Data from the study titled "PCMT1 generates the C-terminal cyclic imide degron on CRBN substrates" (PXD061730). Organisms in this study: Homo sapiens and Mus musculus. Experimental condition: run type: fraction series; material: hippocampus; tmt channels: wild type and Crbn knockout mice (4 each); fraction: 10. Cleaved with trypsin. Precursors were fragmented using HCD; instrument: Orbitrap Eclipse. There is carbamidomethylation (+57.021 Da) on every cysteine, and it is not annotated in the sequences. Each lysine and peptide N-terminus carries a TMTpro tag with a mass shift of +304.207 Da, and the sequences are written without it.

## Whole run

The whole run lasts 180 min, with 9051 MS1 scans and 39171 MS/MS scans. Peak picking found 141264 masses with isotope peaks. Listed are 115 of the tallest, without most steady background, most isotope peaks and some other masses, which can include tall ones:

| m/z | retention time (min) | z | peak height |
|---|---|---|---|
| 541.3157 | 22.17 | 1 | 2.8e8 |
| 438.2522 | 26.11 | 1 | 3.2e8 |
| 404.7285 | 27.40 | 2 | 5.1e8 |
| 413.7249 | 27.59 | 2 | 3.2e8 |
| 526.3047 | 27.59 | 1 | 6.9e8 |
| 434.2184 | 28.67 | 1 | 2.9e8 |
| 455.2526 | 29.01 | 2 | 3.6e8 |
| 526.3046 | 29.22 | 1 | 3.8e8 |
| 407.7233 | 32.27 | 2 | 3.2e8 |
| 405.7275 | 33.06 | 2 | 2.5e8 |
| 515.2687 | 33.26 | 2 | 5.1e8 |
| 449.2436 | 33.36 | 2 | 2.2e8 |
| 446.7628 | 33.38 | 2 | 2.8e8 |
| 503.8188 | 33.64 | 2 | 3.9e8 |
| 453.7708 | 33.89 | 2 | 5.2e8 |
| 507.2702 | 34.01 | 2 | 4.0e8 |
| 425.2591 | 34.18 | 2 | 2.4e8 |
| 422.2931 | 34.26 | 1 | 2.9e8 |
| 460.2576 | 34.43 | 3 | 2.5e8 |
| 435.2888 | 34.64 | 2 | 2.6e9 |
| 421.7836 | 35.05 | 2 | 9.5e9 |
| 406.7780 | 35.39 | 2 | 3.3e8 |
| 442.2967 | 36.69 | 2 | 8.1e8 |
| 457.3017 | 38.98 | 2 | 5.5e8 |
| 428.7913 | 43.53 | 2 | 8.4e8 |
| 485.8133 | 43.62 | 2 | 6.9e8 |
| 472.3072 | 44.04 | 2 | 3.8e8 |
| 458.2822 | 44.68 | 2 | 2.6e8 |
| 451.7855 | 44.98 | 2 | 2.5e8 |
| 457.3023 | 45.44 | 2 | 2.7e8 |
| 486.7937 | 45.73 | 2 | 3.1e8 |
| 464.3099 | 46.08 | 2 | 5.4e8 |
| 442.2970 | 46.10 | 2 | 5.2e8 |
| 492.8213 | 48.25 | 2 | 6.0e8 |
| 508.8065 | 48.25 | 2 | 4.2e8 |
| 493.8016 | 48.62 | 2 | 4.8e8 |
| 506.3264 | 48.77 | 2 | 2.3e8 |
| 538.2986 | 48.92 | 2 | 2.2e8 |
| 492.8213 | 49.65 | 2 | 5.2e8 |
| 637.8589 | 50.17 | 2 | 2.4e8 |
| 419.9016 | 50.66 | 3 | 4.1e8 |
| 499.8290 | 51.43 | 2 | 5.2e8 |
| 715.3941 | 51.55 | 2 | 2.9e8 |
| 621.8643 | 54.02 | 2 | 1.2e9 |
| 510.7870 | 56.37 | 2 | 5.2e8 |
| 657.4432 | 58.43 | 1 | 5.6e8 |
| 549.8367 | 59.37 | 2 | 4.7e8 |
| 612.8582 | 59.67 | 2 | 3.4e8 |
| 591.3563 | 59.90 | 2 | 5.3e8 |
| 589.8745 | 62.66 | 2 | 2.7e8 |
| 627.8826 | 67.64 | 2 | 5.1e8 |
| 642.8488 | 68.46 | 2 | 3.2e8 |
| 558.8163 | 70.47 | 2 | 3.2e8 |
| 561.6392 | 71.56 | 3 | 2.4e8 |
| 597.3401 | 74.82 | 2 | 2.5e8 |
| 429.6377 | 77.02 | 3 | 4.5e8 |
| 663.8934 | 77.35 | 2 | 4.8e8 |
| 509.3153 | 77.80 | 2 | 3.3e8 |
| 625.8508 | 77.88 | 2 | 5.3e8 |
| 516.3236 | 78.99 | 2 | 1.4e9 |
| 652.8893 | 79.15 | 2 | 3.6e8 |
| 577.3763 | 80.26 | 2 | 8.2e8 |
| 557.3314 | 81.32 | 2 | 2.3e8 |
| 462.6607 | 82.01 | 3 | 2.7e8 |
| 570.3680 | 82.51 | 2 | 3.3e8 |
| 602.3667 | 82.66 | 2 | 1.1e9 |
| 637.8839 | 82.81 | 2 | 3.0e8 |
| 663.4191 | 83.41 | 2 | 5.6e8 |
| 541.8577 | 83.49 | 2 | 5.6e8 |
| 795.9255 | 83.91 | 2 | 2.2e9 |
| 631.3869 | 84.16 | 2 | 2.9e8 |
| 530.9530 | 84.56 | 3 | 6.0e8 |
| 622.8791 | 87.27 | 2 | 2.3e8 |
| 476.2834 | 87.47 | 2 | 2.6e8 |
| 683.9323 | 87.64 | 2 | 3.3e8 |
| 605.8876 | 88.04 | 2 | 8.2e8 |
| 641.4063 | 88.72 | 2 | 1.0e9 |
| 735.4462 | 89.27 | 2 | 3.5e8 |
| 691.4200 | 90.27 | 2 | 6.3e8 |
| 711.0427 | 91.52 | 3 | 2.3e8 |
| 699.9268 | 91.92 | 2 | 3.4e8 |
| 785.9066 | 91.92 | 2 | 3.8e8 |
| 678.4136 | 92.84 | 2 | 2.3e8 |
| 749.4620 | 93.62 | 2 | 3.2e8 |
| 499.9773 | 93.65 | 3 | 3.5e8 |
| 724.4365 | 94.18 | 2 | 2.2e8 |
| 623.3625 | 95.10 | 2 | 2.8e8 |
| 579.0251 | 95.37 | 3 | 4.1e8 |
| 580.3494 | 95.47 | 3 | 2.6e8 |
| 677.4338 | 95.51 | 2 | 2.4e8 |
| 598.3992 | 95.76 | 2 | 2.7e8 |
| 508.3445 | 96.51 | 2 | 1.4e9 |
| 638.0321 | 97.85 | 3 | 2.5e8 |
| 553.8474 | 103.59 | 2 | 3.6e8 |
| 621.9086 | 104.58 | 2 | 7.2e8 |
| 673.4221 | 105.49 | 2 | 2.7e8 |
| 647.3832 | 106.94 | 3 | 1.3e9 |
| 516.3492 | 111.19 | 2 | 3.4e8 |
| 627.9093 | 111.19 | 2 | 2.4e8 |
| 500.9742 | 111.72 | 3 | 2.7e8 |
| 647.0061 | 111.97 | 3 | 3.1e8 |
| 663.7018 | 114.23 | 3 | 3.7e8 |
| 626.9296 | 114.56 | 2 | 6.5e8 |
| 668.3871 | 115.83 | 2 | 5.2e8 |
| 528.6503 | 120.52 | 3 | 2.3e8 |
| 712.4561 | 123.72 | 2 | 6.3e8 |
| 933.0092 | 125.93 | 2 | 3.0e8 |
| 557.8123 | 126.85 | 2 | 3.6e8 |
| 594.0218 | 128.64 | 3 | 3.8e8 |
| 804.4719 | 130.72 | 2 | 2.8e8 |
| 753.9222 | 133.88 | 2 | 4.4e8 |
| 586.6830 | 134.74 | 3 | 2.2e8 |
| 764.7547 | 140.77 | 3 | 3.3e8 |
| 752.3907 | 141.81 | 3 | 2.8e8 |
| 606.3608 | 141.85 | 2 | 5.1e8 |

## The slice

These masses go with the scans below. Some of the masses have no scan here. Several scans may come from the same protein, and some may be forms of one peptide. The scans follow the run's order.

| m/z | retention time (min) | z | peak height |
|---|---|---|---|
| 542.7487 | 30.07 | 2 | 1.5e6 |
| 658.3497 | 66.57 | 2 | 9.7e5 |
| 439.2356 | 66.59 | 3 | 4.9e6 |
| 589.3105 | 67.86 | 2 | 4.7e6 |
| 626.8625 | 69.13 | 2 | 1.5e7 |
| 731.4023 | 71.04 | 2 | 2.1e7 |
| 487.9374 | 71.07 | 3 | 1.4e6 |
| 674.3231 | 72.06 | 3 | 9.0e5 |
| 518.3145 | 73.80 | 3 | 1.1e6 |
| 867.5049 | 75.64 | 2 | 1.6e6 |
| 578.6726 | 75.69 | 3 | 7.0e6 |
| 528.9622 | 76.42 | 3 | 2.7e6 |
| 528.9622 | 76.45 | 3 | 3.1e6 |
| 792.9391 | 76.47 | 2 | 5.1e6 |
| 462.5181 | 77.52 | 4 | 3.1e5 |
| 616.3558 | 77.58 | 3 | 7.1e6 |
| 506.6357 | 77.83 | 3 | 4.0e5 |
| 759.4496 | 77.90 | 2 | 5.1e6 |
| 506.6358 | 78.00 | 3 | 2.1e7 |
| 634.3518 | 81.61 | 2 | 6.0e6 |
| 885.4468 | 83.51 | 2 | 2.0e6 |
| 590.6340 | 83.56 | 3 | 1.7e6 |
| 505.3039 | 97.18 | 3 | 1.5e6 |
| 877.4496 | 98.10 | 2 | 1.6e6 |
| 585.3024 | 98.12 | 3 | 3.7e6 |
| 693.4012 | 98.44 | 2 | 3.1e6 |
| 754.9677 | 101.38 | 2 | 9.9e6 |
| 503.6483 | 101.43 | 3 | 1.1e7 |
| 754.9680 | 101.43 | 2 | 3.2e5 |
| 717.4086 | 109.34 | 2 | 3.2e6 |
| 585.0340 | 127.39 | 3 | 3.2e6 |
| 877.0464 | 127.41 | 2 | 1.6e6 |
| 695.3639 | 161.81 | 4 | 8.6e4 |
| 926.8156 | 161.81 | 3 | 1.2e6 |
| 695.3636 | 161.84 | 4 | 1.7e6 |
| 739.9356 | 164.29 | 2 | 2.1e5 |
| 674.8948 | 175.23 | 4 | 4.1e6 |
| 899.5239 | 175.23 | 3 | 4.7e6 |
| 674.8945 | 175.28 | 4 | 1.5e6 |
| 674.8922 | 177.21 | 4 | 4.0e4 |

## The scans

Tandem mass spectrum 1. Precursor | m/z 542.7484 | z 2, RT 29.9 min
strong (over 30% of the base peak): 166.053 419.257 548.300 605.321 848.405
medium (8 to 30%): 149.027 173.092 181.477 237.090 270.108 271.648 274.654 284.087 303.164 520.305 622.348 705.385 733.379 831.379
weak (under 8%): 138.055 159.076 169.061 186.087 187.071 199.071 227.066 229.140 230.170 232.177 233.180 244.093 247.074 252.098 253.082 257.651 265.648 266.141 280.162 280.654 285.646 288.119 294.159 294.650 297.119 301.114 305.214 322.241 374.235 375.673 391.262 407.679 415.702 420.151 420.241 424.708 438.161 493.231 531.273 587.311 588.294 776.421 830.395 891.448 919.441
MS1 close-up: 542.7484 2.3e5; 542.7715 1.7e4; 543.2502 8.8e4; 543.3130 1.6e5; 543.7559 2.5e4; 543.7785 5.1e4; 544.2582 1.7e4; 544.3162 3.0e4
Peptide: NEGQDAM(ox)
Reliability: almost certain
Assignments: 166.053 y1, 237.090 y2, 419.257 b1, 548.300 b2, 605.321 b3, 733.379 b4, 848.405 b5, 919.441 b6, 173.092 y2-CH4SO, 288.119 y3-CH4SO, 531.273 b2-NH3, 587.311 b3-H2O, 588.294 b3-NH3, 830.395 b5-H2O, 831.379 b5-NH3, 391.262 a1, 520.305 a2, 705.385 a4, 891.448 a6, 159.076 int(EG-CO), 169.061 int(EG-H2O), 186.087 int(GQ), 187.071 int(EG), 244.093 int(QD), 301.114 int(GQD), 305.214 intact tag

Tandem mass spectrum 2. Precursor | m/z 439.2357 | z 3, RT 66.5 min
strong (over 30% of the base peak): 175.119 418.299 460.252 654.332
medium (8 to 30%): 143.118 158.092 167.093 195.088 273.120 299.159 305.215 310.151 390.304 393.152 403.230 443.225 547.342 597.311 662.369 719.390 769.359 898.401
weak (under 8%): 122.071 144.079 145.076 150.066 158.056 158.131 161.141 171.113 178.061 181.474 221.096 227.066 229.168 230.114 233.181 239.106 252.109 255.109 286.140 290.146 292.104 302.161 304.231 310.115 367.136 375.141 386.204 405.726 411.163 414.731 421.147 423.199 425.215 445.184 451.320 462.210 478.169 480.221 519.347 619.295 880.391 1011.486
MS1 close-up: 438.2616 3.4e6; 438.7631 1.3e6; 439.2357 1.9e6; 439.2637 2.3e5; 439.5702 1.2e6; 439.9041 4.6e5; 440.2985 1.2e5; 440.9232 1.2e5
Peptide: LEN(deam)GHGLDR
Reliability: almost certain
Assignments: 175.119 y1, 290.146 y2, 403.230 y3, 460.252 y4, 597.311 y5, 299.159 y5 2+, 654.332 y6, 769.359 y7, 898.401 y8, 418.299 b1, 547.342 b2, 662.369 b3, 719.390 b4, 158.092 y1-NH3, 273.120 y2-NH3, 386.204 y3-NH3, 443.225 y4-NH3, 880.391 y8-H2O, 390.304 a1, 519.347 a2, 143.118 int(GL-CO), 167.093 int(GH-CO), 171.113 int(GL), 195.088 int(GH), 252.109 int(GHG), 286.140 int(GLD), 310.115 int(N(deam)GH), 367.136 int(N(deam)GHG), 423.199 int(HGLD), 305.215 intact tag

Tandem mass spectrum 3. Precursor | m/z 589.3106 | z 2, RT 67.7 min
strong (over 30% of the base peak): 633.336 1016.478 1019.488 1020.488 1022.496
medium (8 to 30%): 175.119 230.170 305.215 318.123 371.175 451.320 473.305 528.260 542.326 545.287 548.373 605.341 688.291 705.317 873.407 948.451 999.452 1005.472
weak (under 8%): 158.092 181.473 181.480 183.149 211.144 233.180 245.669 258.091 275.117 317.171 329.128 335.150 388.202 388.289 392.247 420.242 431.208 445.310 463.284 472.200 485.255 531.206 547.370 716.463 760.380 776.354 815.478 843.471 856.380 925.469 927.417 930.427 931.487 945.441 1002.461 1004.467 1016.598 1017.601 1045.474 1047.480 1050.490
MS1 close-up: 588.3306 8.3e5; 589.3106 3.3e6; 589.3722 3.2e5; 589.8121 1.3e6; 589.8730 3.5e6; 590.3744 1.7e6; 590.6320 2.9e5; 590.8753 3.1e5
Peptide: PACPLCR
Reliability: almost certain
Assignments: 175.119 y1, 335.150 y2, 545.287 y4, 705.317 y5, 776.354 y6, 473.305 b2, 633.336 b3, 843.471 b5, 158.092 y1-NH3, 318.123 y2-NH3, 431.208 y3-NH3, 528.260 y4-NH3, 688.291 y5-NH3, 445.310 a2, 605.341 a3, 815.478 a5, 329.128 int(ACP), 371.175 int(CPL), 531.206 int(CPLC), 305.215 intact tag

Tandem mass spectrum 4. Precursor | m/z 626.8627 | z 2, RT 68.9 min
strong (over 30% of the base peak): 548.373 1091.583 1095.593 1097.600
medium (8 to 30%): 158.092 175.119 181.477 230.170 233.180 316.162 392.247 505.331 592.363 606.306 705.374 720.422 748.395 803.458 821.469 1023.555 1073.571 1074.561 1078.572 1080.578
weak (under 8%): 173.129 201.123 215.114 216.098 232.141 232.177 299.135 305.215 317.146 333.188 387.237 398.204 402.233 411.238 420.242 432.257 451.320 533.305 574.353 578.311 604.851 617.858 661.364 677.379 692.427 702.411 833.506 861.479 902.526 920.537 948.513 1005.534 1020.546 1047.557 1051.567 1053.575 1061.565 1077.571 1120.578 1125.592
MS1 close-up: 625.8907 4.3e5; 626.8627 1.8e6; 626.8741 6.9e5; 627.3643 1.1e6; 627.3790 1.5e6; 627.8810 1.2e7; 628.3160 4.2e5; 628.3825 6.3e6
Peptide: SISQTVTGR
Reliability: almost certain
Assignments: 175.119 y1, 232.141 y2, 333.188 y3, 432.257 y4, 533.305 y5, 661.364 y6, 748.395 y7, 861.479 y8, 392.247 b1, 505.331 b2, 592.363 b3, 720.422 b4, 821.469 b5, 920.537 b6, 158.092 y1-NH3, 215.114 y2-NH3, 316.162 y3-NH3, 574.353 b3-H2O, 702.411 b4-H2O, 803.458 b5-H2O, 902.526 b6-H2O, 692.427 a4, 617.858 precursor-H2O 2+, 299.135 int(SQT-H2O), 317.146 int(SQT), 305.215 intact tag

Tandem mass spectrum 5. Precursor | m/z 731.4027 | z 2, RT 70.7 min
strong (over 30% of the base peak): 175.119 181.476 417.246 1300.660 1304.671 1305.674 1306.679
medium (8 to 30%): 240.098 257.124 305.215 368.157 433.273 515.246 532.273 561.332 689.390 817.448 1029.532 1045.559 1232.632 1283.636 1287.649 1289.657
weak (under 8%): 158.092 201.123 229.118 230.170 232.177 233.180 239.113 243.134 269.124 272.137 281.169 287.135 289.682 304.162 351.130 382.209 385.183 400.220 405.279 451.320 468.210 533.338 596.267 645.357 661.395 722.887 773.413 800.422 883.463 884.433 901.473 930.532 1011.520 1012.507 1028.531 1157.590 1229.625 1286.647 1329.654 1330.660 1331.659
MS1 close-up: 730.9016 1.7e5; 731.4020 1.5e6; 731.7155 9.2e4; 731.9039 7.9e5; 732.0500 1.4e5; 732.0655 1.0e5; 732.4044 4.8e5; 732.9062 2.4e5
Peptide: QQQQLDLER
Reliability: almost certain
Assignments: 175.119 y1, 304.162 y2, 417.246 y3, 532.273 y4, 645.357 y5, 773.413 y6, 901.473 y7, 1029.532 y8, 433.273 b1, 561.332 b2, 689.390 b3, 817.448 b4, 930.532 b5, 1045.559 b6, 158.092 y1-NH3, 287.135 y2-NH3, 400.220 y3-NH3, 515.246 y4-NH3, 883.463 y7-H2O, 1011.520 y8-H2O, 1012.507 y8-NH3, 800.422 b4-NH3, 1028.531 b6-NH3, 405.279 a1, 533.338 a2, 661.395 a3, 722.887 precursor-NH3 2+, 201.123 int(LD-CO), 229.118 int(LD), 243.134 int(LE), 257.124 int(QQ), 385.183 int(QQQ), 305.215 intact tag

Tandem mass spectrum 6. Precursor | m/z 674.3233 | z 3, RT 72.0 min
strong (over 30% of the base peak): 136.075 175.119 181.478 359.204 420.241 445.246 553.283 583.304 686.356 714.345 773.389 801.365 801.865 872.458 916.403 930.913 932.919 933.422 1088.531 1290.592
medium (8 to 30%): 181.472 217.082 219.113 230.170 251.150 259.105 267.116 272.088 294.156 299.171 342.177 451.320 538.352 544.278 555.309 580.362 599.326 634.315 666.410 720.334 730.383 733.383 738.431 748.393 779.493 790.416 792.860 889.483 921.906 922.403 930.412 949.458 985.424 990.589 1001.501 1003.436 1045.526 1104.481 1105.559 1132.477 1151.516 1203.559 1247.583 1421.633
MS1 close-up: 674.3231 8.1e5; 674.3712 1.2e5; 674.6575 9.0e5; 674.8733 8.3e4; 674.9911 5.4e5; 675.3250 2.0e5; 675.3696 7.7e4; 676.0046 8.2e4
Peptide: DYMSDSEVSSTRPSR
Reliability: almost certain
Assignments: 175.119 y1, 359.204 y3, 790.416 y7, 889.483 y8, 445.246 y8 2+, 1105.559 y10, 553.283 y10 2+, 420.241 b1, 583.304 b2, 714.345 b3, 916.403 b5, 1003.436 b6, 1132.477 b7, 342.177 y3-NH3, 599.326 y5-NH3, 773.389 y7-NH3, 872.458 y8-NH3, 1001.501 y9-NH3, 1088.531 y10-NH3, 544.278 y10-H2O 2+, 1203.559 y11-NH3, 1290.592 y12-NH3, 1421.633 y13-NH3, 985.424 b6-H2O, 555.309 a2, 686.356 a3, 1104.481 a7, 217.082 int(SE), 136.075 imm(Y)

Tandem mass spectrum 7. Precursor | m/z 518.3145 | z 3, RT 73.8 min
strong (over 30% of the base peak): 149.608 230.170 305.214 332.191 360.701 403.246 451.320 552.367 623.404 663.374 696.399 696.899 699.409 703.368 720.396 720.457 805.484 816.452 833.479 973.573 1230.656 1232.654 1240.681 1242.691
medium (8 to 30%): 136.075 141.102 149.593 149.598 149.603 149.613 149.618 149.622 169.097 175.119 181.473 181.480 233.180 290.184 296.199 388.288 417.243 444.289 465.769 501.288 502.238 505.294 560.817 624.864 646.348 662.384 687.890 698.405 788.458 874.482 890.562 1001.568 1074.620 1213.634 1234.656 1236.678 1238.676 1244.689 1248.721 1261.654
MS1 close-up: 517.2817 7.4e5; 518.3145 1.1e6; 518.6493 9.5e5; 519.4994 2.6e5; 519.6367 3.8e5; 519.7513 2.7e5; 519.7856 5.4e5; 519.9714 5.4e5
Peptide: RSN(deam)GLPATK
Reliability: highly likely
Assignments: 451.320 y1, 552.367 y2, 623.404 y3, 720.457 y4, 890.562 y6, 663.374 b3, 332.191 b3 2+, 720.396 b4, 360.701 b4 2+, 833.479 b5, 417.243 b5 2+, 465.769 b6 2+, 1001.568 b7, 501.288 b7 2+, 1074.620 y8-H2O, 646.348 b3-NH3, 703.368 b4-NH3, 816.452 b5-NH3, 805.484 a5, 973.573 a7, 305.214 intact tag

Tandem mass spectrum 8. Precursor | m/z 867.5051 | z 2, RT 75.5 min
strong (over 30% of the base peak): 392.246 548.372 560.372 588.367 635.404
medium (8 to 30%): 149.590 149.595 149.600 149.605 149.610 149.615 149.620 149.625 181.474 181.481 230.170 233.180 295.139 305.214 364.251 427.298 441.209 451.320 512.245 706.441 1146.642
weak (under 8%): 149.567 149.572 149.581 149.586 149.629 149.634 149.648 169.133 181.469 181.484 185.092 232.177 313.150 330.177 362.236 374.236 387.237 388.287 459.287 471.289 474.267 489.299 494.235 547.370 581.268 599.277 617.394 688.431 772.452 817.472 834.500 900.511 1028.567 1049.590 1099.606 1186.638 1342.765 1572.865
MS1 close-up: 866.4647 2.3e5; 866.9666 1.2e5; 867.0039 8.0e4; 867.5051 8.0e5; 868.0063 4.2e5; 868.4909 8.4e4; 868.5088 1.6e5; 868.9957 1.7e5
Peptide: SPVPSQQASPK
Reliability: almost certain
Assignments: 451.320 y1, 548.372 y2, 635.404 y3, 706.441 y4, 834.500 y5, 1049.590 y7, 1146.642 y8, 1342.765 y10, 392.246 b1, 489.299 b2, 588.367 b3, 772.452 b5, 900.511 b6, 1028.567 b7, 1099.606 b8, 1186.638 b9, 617.394 y3-H2O, 688.431 y4-H2O, 817.472 y5-NH3, 471.289 b2-H2O, 364.251 a1, 560.372 a3, 185.092 int(PS), 295.139 int(PSQ-H2O), 313.150 int(PSQ), 441.209 int(PSQQ), 512.245 int(PSQQA), 599.277 int(PSQQAS), 305.214 intact tag

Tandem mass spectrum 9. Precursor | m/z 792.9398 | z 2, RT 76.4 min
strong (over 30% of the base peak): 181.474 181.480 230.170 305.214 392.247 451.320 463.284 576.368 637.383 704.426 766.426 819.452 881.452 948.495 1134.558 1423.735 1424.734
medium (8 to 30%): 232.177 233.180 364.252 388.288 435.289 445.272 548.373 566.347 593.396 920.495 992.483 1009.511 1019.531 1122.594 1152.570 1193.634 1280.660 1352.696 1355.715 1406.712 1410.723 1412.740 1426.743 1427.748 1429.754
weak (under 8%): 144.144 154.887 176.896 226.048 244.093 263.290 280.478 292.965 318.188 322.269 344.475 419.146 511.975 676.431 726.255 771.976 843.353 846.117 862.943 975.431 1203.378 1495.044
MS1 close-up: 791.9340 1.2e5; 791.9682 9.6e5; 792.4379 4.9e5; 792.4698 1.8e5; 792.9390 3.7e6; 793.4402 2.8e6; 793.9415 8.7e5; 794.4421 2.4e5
Peptide: SALQDEADK
Reliability: almost certain
Assignments: 451.320 y1, 566.347 y2, 637.383 y3, 766.426 y4, 881.452 y5, 1009.511 y6, 1122.594 y7, 1193.634 y8, 392.247 b1, 463.284 b2, 576.368 b3, 704.426 b4, 819.452 b5, 948.495 b6, 1019.531 b7, 1134.558 b8, 992.483 y6-NH3, 445.272 b2-H2O, 364.252 a1, 435.289 a2, 548.373 a3, 676.431 a4, 920.495 a6, 244.093 int(QD), 305.214 intact tag

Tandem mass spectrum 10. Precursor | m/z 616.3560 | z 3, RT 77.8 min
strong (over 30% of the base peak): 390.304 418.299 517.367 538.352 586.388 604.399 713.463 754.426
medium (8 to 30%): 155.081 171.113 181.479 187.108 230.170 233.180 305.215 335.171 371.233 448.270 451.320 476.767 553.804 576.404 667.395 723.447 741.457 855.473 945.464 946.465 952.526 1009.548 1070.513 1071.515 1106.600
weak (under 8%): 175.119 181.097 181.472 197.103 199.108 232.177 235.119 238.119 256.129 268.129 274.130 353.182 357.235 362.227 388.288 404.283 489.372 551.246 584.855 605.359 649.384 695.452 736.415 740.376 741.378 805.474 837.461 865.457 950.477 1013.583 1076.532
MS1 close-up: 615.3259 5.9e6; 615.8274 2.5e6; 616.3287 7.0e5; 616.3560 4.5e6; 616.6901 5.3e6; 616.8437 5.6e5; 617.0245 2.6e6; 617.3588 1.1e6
Peptide: IVSHPGPTSESK
Reliability: almost certain
Assignments: 451.320 y1, 538.352 y2, 667.395 y3, 754.426 y4, 855.473 y5, 952.526 y6, 476.767 y6 2+, 1009.548 y7, 1106.600 y8, 553.804 y8 2+, 418.299 b1, 517.367 b2, 604.399 b3, 741.457 b4, 371.233 b4 2+, 448.270 b6 2+, 649.384 y3-H2O, 736.415 y4-H2O, 837.461 y5-H2O, 586.388 b3-H2O, 723.447 b4-H2O, 362.227 b4-H2O 2+, 390.304 a1, 489.372 a2, 576.404 a3, 713.463 a4, 155.081 int(PG), 171.113 int(PT-CO), 181.097 int(PT-H2O), 187.108 int(VS), 199.108 int(PT), 235.119 int(HP), 238.119 int(GPT-H2O), 256.129 int(GPT), 353.182 int(PGPT), 305.215 intact tag

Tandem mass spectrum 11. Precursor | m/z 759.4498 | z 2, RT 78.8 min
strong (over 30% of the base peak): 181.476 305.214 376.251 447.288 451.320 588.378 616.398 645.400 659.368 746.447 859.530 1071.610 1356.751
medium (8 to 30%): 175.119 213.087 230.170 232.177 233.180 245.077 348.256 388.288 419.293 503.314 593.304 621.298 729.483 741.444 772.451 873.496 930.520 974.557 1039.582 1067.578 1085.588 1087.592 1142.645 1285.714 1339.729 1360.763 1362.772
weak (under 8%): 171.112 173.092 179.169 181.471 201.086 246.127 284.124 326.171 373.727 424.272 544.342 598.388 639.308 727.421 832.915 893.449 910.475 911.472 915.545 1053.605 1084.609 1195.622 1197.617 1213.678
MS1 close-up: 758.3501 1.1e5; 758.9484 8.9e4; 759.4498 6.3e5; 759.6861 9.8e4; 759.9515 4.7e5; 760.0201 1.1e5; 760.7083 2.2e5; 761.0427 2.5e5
Peptide: AAPDITGHK
Reliability: almost certain
Assignments: 451.320 y1, 588.378 y2, 645.400 y3, 746.447 y4, 373.727 y4 2+, 859.530 y5, 974.557 y6, 1071.610 y7, 1142.645 y8, 376.251 b1, 447.288 b2, 544.342 b3, 659.368 b4, 772.451 b5, 873.496 b6, 930.520 b7, 1067.578 b8, 1053.605 y7-H2O, 348.256 a1, 419.293 a2, 1039.582 a8, 213.087 int(PD), 284.124 int(APD), 326.171 int(PDI), 621.298 int(PDITGH), 305.214 intact tag

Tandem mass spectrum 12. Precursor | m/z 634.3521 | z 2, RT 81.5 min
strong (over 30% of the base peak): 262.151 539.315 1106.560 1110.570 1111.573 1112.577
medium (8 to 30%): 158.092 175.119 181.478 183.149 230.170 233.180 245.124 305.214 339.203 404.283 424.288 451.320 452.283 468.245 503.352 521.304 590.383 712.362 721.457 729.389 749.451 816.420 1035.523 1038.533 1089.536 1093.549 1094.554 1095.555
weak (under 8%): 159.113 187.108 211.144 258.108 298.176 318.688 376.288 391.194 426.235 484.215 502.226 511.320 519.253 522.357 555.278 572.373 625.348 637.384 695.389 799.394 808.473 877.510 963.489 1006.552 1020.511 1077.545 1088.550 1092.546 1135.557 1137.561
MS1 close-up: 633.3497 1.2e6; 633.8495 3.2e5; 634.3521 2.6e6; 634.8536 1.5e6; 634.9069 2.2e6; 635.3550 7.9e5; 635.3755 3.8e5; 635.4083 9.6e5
Peptide: FSPIQESR
Reliability: almost certain
Assignments: 175.119 y1, 262.151 y2, 391.194 y3, 519.253 y4, 729.389 y6, 816.420 y7, 452.283 b1, 539.315 b2, 749.451 b4, 877.510 b5, 1006.552 b6, 158.092 y1-NH3, 245.124 y2-NH3, 502.226 y4-NH3, 712.362 y6-NH3, 799.394 y7-NH3, 521.304 b2-H2O, 424.288 a1, 511.320 a2, 721.457 a4, 625.348 precursor-H2O 2+, 298.176 int(SPI), 339.203 int(PIQ), 426.235 int(SPIQ), 468.245 int(PIQE), 555.278 int(PIQES), 305.214 intact tag

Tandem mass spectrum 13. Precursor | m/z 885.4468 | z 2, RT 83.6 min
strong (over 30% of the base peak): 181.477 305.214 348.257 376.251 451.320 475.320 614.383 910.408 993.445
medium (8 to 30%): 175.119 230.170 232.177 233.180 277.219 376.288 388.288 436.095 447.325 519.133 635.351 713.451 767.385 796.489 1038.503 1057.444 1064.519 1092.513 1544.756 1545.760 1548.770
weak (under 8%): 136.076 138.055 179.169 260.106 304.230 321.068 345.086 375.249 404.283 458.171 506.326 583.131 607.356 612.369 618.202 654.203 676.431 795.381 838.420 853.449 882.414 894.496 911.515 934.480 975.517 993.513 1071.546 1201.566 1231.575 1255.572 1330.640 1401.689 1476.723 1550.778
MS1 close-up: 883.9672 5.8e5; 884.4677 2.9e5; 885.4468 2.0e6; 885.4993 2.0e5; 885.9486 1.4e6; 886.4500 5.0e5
Peptide: AVCCDM(ox)VYK
Reliability: almost certain
Assignments: 451.320 y1, 614.383 y2, 713.451 y3, 975.517 y5, 376.251 b1, 475.320 b2, 635.351 b3, 795.381 b4, 910.408 b5, 1057.444 b6, 796.489 y4-CH4SO, 911.515 y5-CH4SO, 1071.546 y6-CH4SO, 1231.575 y7-CH4SO, 1330.640 y8-CH4SO, 993.445 b6-CH4SO, 1092.513 b7-CH4SO, 1255.572 b8-CH4SO, 348.257 a1, 447.325 a2, 607.356 a3, 767.385 a4, 882.414 a5, 853.449 precursor-CH4SO 2+, 260.106 int(VC), 321.068 int(CC), 436.095 int(CCD), 583.131 int(CCDM(ox)), 136.076 imm(Y), 305.214 intact tag

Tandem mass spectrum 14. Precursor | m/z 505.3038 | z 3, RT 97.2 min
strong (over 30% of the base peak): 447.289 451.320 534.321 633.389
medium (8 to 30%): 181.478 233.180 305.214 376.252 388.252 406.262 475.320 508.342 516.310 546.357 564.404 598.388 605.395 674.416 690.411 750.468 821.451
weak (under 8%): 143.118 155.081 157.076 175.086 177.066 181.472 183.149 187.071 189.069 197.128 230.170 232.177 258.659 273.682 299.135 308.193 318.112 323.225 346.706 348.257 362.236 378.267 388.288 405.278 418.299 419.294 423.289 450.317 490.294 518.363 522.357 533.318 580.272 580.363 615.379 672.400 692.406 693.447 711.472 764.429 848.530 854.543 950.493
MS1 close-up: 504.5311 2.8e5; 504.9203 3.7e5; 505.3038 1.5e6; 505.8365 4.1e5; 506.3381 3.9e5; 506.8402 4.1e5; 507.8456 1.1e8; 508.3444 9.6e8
Peptide: TQVMGEIK
Reliability: almost certain
Assignments: 451.320 y1, 564.404 y2, 693.447 y3, 750.468 y4, 406.262 b1, 534.321 b2, 633.389 b3, 764.429 b4, 821.451 b5, 950.493 b6, 516.310 b2-H2O, 615.379 b3-H2O, 378.267 a1, 605.395 a3, 187.071 int(GE), 189.069 int(MG), 318.112 int(MGE), 305.214 intact tag

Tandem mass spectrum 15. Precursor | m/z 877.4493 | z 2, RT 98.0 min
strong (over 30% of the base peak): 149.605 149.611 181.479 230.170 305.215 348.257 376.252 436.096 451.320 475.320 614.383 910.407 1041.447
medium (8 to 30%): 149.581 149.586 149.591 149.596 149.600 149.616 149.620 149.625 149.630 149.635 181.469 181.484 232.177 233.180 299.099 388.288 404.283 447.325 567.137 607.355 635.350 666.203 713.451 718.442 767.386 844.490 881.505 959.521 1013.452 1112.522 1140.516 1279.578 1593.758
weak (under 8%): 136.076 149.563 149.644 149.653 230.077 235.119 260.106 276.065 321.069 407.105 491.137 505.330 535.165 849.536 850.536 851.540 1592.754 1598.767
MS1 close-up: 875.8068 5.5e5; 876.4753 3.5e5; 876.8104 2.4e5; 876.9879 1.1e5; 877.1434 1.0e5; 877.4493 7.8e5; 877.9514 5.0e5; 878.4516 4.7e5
Against scan 13, the neutral mass is about 16.00 Da lighter. The peaks in common include scan 13's b1, b2, b3, b5, y1, y2 and y3. Moved by the same mass: that scan's b6 to 1041.447, y5 to 959.521.
Peptide: AVCCDMVYK
Reliability: almost certain
Assignments: 451.320 y1, 614.383 y2, 713.451 y3, 844.490 y4, 959.521 y5, 1279.578 y7, 376.252 b1, 475.320 b2, 635.350 b3, 910.407 b5, 1041.447 b6, 1140.516 b7, 348.257 a1, 447.325 a2, 607.355 a3, 1013.452 a6, 1112.522 a7, 260.106 int(VC), 276.065 int(CD), 321.069 int(CC), 407.105 int(CDM), 436.096 int(CCD), 535.165 int(VCCD), 567.137 int(CCDM), 136.076 imm(Y), 305.215 intact tag

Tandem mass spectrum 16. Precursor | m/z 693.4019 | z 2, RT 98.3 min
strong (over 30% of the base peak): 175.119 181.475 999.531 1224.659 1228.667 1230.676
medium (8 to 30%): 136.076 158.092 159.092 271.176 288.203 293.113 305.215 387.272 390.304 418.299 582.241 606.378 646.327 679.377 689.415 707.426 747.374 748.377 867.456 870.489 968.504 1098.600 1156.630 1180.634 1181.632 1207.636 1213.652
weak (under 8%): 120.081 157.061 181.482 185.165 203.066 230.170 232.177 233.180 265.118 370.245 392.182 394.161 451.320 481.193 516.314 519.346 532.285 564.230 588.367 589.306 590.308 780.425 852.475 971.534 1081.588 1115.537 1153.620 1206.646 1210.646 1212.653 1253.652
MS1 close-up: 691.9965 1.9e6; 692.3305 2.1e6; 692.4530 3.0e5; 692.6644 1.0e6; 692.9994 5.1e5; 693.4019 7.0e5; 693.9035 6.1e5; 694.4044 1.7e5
Peptide: ITSTYEVIR
Reliability: almost certain
Assignments: 175.119 y1, 288.203 y2, 387.272 y3, 516.314 y4, 679.377 y5, 780.425 y6, 867.456 y7, 968.504 y8, 418.299 b1, 519.346 b2, 606.378 b3, 707.426 b4, 870.489 b5, 999.531 b6, 1098.600 b7, 158.092 y1-NH3, 271.176 y2-NH3, 370.245 y3-NH3, 588.367 b3-H2O, 689.415 b4-H2O, 852.475 b5-H2O, 390.304 a1, 971.534 a6, 265.118 int(TY), 293.113 int(YE), 392.182 int(YEV), 394.161 int(TYE), 481.193 int(STYE), 136.076 imm(Y), 305.215 intact tag

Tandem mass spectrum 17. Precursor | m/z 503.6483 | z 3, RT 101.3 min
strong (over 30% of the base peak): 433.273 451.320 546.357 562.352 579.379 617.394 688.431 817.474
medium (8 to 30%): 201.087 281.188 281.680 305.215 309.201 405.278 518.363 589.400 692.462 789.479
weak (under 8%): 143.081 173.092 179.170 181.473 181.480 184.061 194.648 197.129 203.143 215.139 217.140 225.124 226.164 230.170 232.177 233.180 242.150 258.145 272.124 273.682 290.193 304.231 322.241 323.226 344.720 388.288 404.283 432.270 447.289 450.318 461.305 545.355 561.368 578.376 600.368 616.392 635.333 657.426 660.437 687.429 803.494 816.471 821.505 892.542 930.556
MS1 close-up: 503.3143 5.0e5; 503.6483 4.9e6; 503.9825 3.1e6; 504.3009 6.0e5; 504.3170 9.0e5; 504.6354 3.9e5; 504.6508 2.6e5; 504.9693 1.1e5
Peptide: QLAAELQK
Reliability: almost certain
Assignments: 451.320 y1, 226.164 y1 2+, 579.379 y2, 290.193 y2 2+, 692.462 y3, 821.505 y4, 892.542 y5, 433.273 b1, 546.357 b2, 617.394 b3, 688.431 b4, 817.474 b5, 930.556 b6, 561.368 y2-H2O, 562.352 y2-NH3, 281.680 y2-NH3 2+, 803.494 y4-H2O, 600.368 b3-NH3, 405.278 a1, 518.363 a2, 589.400 a3, 660.437 a4, 789.479 a5, 143.081 int(AA), 173.092 int(AE-CO), 201.087 int(AE), 242.150 int(LQ), 272.124 int(AAE), 305.215 intact tag

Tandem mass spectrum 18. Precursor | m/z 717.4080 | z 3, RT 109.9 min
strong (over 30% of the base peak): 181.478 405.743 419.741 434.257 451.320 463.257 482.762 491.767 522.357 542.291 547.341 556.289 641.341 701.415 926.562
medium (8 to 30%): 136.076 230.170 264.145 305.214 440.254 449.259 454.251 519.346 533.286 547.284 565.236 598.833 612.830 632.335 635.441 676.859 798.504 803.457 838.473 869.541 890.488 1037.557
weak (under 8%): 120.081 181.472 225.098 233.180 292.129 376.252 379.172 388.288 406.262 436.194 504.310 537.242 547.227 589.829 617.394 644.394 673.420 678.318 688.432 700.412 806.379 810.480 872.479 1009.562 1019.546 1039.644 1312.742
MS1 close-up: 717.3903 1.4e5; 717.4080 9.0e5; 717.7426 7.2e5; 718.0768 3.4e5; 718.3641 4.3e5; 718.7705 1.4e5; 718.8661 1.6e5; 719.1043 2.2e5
Peptide: EIPGHSGEIGAYIAK
Reliability: almost certain
Assignments: 451.320 y1, 522.357 y2, 635.441 y3, 798.504 y4, 869.541 y5, 926.562 y6, 1039.644 y7, 1312.742 y10, 434.257 b1, 547.341 b2, 644.394 b3, 701.415 b4, 838.473 b5, 419.741 b5 2+, 463.257 b6 2+, 491.767 b7 2+, 556.289 b8 2+, 612.830 b9 2+, 641.341 b10 2+, 676.859 b11 2+, 454.251 b6-H2O 2+, 482.762 b7-H2O 2+, 547.284 b8-H2O 2+, 632.335 b10-H2O 2+, 406.262 a1, 519.346 a2, 673.420 a4, 810.480 a5, 225.098 int(HS), 292.129 int(GAY), 379.172 int(PGHS), 436.194 int(PGHSG), 565.236 int(PGHSGE), 136.076 imm(Y), 305.214 intact tag

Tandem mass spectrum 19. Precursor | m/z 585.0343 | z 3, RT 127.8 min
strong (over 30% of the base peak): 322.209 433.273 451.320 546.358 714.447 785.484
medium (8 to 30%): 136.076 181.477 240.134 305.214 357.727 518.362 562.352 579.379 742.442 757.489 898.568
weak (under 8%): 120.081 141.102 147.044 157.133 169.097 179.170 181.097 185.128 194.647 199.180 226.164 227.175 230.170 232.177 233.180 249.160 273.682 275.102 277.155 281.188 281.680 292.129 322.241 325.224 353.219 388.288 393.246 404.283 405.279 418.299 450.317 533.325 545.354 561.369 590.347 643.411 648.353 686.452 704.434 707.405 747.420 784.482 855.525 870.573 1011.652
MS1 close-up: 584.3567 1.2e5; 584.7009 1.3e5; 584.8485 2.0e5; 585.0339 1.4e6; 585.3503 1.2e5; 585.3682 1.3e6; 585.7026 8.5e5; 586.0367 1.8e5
Peptide: QLPAAILYQK
Reliability: almost certain
Assignments: 451.320 y1, 226.164 y1 2+, 579.379 y2, 742.442 y3, 855.525 y4, 433.273 b1, 546.358 b2, 643.411 b3, 714.447 b4, 785.484 b5, 898.568 b6, 1011.652 b7, 561.369 y2-H2O, 562.352 y2-NH3, 281.680 y2-NH3 2+, 405.279 a1, 518.362 a2, 686.452 a4, 757.489 a5, 870.573 a6, 141.102 int(PA-CO), 157.133 int(AI-CO), 169.097 int(PA), 185.128 int(AI), 199.180 int(IL-CO), 227.175 int(IL), 240.134 int(PAA), 249.160 int(LY-CO), 277.155 int(LY), 292.129 int(YQ), 353.219 int(LPAA), 136.076 imm(Y), 305.214 intact tag

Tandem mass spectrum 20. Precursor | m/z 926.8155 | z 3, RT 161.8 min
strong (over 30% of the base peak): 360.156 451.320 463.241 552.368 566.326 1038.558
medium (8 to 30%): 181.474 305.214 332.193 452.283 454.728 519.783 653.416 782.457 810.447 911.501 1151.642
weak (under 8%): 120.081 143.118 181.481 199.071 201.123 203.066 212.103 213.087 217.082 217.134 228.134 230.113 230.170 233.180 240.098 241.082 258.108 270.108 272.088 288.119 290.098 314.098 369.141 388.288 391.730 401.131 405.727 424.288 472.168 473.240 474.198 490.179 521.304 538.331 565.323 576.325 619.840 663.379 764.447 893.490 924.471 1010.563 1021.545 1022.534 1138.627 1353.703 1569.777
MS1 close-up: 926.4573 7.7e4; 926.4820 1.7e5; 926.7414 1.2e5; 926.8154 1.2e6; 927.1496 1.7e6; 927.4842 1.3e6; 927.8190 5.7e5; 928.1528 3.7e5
Peptide: FNPFDLISDSEAVQEETTK
Reliability: almost certain
Assignments: 451.320 y1, 552.368 y2, 653.416 y3, 782.457 y4, 391.730 y4 2+, 911.501 y5, 1138.627 y7, 452.283 b1, 566.326 b2, 663.379 b3, 810.447 b4, 1038.558 b6, 1151.642 b7, 1353.703 b9, 1569.777 b11, 764.447 y4-H2O, 893.490 y5-H2O, 1022.534 y6-NH3, 424.288 a1, 538.331 a2, 1010.563 a6, 199.071 int(SE-H2O), 201.123 int(IS), 203.066 int(SD), 212.103 int(NP), 217.082 int(SE), 228.134 int(VQ), 230.113 int(QE-CO), 240.098 int(QE-H2O), 258.108 int(QE), 270.108 int(SEA-H2O), 272.088 int(SDS-H2O), 288.119 int(SEA), 290.098 int(SDS), 360.156 int(PFD), 473.240 int(PFDL), 474.198 int(NPFD), 120.081 imm(F), 305.214 intact tag

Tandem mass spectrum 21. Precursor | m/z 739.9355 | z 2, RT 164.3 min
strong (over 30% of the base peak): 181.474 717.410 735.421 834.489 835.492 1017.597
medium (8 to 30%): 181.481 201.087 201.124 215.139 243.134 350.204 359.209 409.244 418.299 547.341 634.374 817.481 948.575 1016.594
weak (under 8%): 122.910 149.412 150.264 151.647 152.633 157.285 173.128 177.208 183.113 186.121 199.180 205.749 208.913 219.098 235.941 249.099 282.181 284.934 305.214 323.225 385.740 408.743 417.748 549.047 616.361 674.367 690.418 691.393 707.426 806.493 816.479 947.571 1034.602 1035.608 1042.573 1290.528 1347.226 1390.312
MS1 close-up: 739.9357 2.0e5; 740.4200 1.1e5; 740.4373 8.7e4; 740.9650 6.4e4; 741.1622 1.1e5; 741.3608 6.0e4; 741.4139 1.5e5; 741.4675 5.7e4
Peptide: LESTVLSILEA
Reliability: almost certain
Assignments: 219.098 y2, 418.299 b1, 547.341 b2, 634.374 b3, 735.421 b4, 834.489 b5, 947.571 b6, 1034.602 b7, 201.087 y2-H2O, 616.361 b3-H2O, 717.410 b4-H2O, 816.479 b5-H2O, 1016.594 b7-H2O, 707.426 a4, 806.493 a5, 305.214 intact tag, 835.492 b5 iso1, 1035.608 b7 iso1

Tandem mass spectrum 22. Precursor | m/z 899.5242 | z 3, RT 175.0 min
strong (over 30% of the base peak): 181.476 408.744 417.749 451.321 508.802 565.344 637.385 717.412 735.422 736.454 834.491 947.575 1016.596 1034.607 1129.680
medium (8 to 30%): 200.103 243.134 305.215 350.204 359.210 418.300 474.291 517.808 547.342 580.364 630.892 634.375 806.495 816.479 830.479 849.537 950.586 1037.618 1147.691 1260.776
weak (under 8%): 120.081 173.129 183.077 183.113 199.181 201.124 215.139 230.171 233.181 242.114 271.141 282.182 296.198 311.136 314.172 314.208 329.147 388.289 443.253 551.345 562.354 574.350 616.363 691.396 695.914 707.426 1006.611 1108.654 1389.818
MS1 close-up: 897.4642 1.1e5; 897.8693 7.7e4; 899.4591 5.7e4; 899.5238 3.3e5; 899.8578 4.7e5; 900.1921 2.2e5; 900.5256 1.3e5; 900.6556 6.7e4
Against scan 21, the neutral mass is about 1217.69 Da heavier. Shared peaks include that scan's b1, b2, b3, b4, b5, b6 and b7.
Peptide: LESTVLSILEAQASTLVGEK
Reliability: almost certain
Assignments: 451.321 y1, 580.364 y2, 637.385 y3, 736.454 y4, 849.537 y5, 950.586 y6, 1037.618 y7, 1108.654 y8, 418.300 b1, 547.342 b2, 634.375 b3, 735.422 b4, 834.491 b5, 947.575 b6, 1034.607 b7, 1147.691 b8, 1260.776 b9, 1389.818 b10, 562.354 y2-H2O, 616.363 b3-H2O, 717.412 b4-H2O, 816.479 b5-H2O, 1016.596 b7-H2O, 1129.680 b8-H2O, 707.426 a4, 806.495 a5, 1006.611 a7, 173.129 int(TV-CO), 183.113 int(TV-H2O), 200.103 int(AQ), 201.124 int(TV), 215.139 int(TL), 243.134 int(LE), 271.141 int(AQA), 296.198 int(TVL-H2O), 311.136 int(EAQ-H2O), 314.172 int(LEA), 314.208 int(TVL), 329.147 int(EAQ), 443.253 int(SILE), 305.215 intact tag

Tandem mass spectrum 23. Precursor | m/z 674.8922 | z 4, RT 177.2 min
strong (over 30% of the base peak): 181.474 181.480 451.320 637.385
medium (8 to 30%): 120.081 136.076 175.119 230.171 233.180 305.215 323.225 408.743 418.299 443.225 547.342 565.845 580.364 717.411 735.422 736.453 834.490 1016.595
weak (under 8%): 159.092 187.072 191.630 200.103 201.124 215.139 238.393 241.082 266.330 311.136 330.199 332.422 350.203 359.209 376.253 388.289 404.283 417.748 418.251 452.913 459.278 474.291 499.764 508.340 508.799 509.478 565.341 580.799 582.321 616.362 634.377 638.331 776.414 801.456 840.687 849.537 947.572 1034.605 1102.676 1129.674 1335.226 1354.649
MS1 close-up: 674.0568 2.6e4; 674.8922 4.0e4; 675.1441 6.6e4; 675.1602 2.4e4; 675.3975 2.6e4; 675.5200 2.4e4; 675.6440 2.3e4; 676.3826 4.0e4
Same neutral mass as scan 22, in a different charge state, but 2 min later. Recurring here: scan 22's b5, b6, b7, y1, y2, y3, y4 and y5.
Peptide: LESTVLSILEAQASTLVGEK
Reliability: almost certain
Assignments: 451.320 y1, 580.364 y2, 637.385 y3, 736.453 y4, 849.537 y5, 418.299 b1, 547.342 b2, 634.377 b3, 735.422 b4, 834.490 b5, 947.572 b6, 1034.605 b7, 616.362 b3-H2O, 717.411 b4-H2O, 1016.595 b7-H2O, 1129.674 b8-H2O, 305.215 intact tag

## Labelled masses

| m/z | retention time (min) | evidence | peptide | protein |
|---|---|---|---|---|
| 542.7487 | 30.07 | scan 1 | NEGQDAM(ox) | Nptn (or a close relative) |
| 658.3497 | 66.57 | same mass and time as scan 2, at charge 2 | LEN(deam)GHGLDR | Pclo |
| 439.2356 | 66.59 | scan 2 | LEN(deam)GHGLDR | Pclo |
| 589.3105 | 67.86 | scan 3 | PACPLCR | Pclo |
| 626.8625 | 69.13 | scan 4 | SISQTVTGR | Pclo |
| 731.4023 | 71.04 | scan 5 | QQQQLDLER | Pclo |
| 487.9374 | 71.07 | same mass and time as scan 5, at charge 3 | QQQQLDLER | Pclo |
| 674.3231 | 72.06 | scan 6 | DYMSDSEVSSTRPSR | Pclo |
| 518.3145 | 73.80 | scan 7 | RSN(deam)GLPATK | Pclo |
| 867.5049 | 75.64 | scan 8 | SPVPSQQASPK | Pclo |
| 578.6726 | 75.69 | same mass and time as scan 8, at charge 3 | SPVPSQQASPK | Pclo |
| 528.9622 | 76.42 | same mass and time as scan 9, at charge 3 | SALQDEADK | Pclo |
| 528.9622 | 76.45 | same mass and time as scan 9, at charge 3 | SALQDEADK | Pclo |
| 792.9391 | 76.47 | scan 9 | SALQDEADK | Pclo |
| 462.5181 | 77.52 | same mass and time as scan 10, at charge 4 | IVSHPGPTSESK | Pclo |
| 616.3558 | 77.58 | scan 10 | IVSHPGPTSESK | Pclo |
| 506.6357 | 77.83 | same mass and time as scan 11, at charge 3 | AAPDITGHK | Nptn (or a close relative) |
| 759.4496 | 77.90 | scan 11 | AAPDITGHK | Nptn (or a close relative) |
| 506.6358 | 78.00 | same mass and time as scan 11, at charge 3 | AAPDITGHK | Nptn (or a close relative) |
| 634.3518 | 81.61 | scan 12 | FSPIQESR | Pclo |
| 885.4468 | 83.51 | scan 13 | AVCCDM(ox)VYK | Pclo |
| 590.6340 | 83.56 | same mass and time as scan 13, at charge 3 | AVCCDM(ox)VYK | Pclo |
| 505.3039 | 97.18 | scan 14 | TQVMGEIK | Pclo |
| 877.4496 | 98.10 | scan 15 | AVCCDMVYK | Pclo |
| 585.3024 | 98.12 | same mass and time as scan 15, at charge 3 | AVCCDMVYK | Pclo |
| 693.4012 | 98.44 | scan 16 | ITSTYEVIR | Pclo |
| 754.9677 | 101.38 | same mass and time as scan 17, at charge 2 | QLAAELQK | Pclo |
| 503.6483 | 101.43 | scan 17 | QLAAELQK | Pclo |
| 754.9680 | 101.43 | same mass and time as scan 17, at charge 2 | QLAAELQK | Pclo |
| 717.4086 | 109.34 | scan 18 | EIPGHSGEIGAYIAK | Pclo |
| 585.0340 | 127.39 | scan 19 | QLPAAILYQK | Pclo |
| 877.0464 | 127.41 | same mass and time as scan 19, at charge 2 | QLPAAILYQK | Pclo |
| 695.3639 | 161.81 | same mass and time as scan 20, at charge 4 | FNPFDLISDSEAVQEETTK | Pclo |
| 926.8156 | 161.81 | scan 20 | FNPFDLISDSEAVQEETTK | Pclo |
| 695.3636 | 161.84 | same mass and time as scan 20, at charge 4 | FNPFDLISDSEAVQEETTK | Pclo |
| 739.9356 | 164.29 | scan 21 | LESTVLSILEA | Pclo |
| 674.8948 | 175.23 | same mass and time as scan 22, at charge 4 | LESTVLSILEAQASTLVGEK | Pclo |
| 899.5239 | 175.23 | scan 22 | LESTVLSILEAQASTLVGEK | Pclo |
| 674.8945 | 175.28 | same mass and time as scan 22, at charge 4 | LESTVLSILEAQASTLVGEK | Pclo |
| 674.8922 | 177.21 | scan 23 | LESTVLSILEAQASTLVGEK | Pclo |

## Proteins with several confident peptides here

- Scans 1 and 11: 2 peptides of Isoform 3 of Neuroplastin (Nptn, P97300-3). These scans cover residues 119-127 and 133-139 of its 277 residues. Each could also come from a close relative.
- Scans 2, 3, 4, 5, 6, 7, 8, 9, 10, 12, 13, 14, 15, 16, 17, 18, 19, 20, 21, 22 and 23: 19 peptides of Protein piccolo (Pclo, Q9QYX7). These scans cover residues 170-188, 502-510, 617-627, 773-784, 995-1001, 1348-1367, 2402-2410, 2867-2875, 3139-3147, 3760-3774, 3902-3910, 4106-4115, 4131-4138, 4201-4209, 4381-4389, 4450-4464, 4551-4558 and 4931-4938 of its 5068 residues.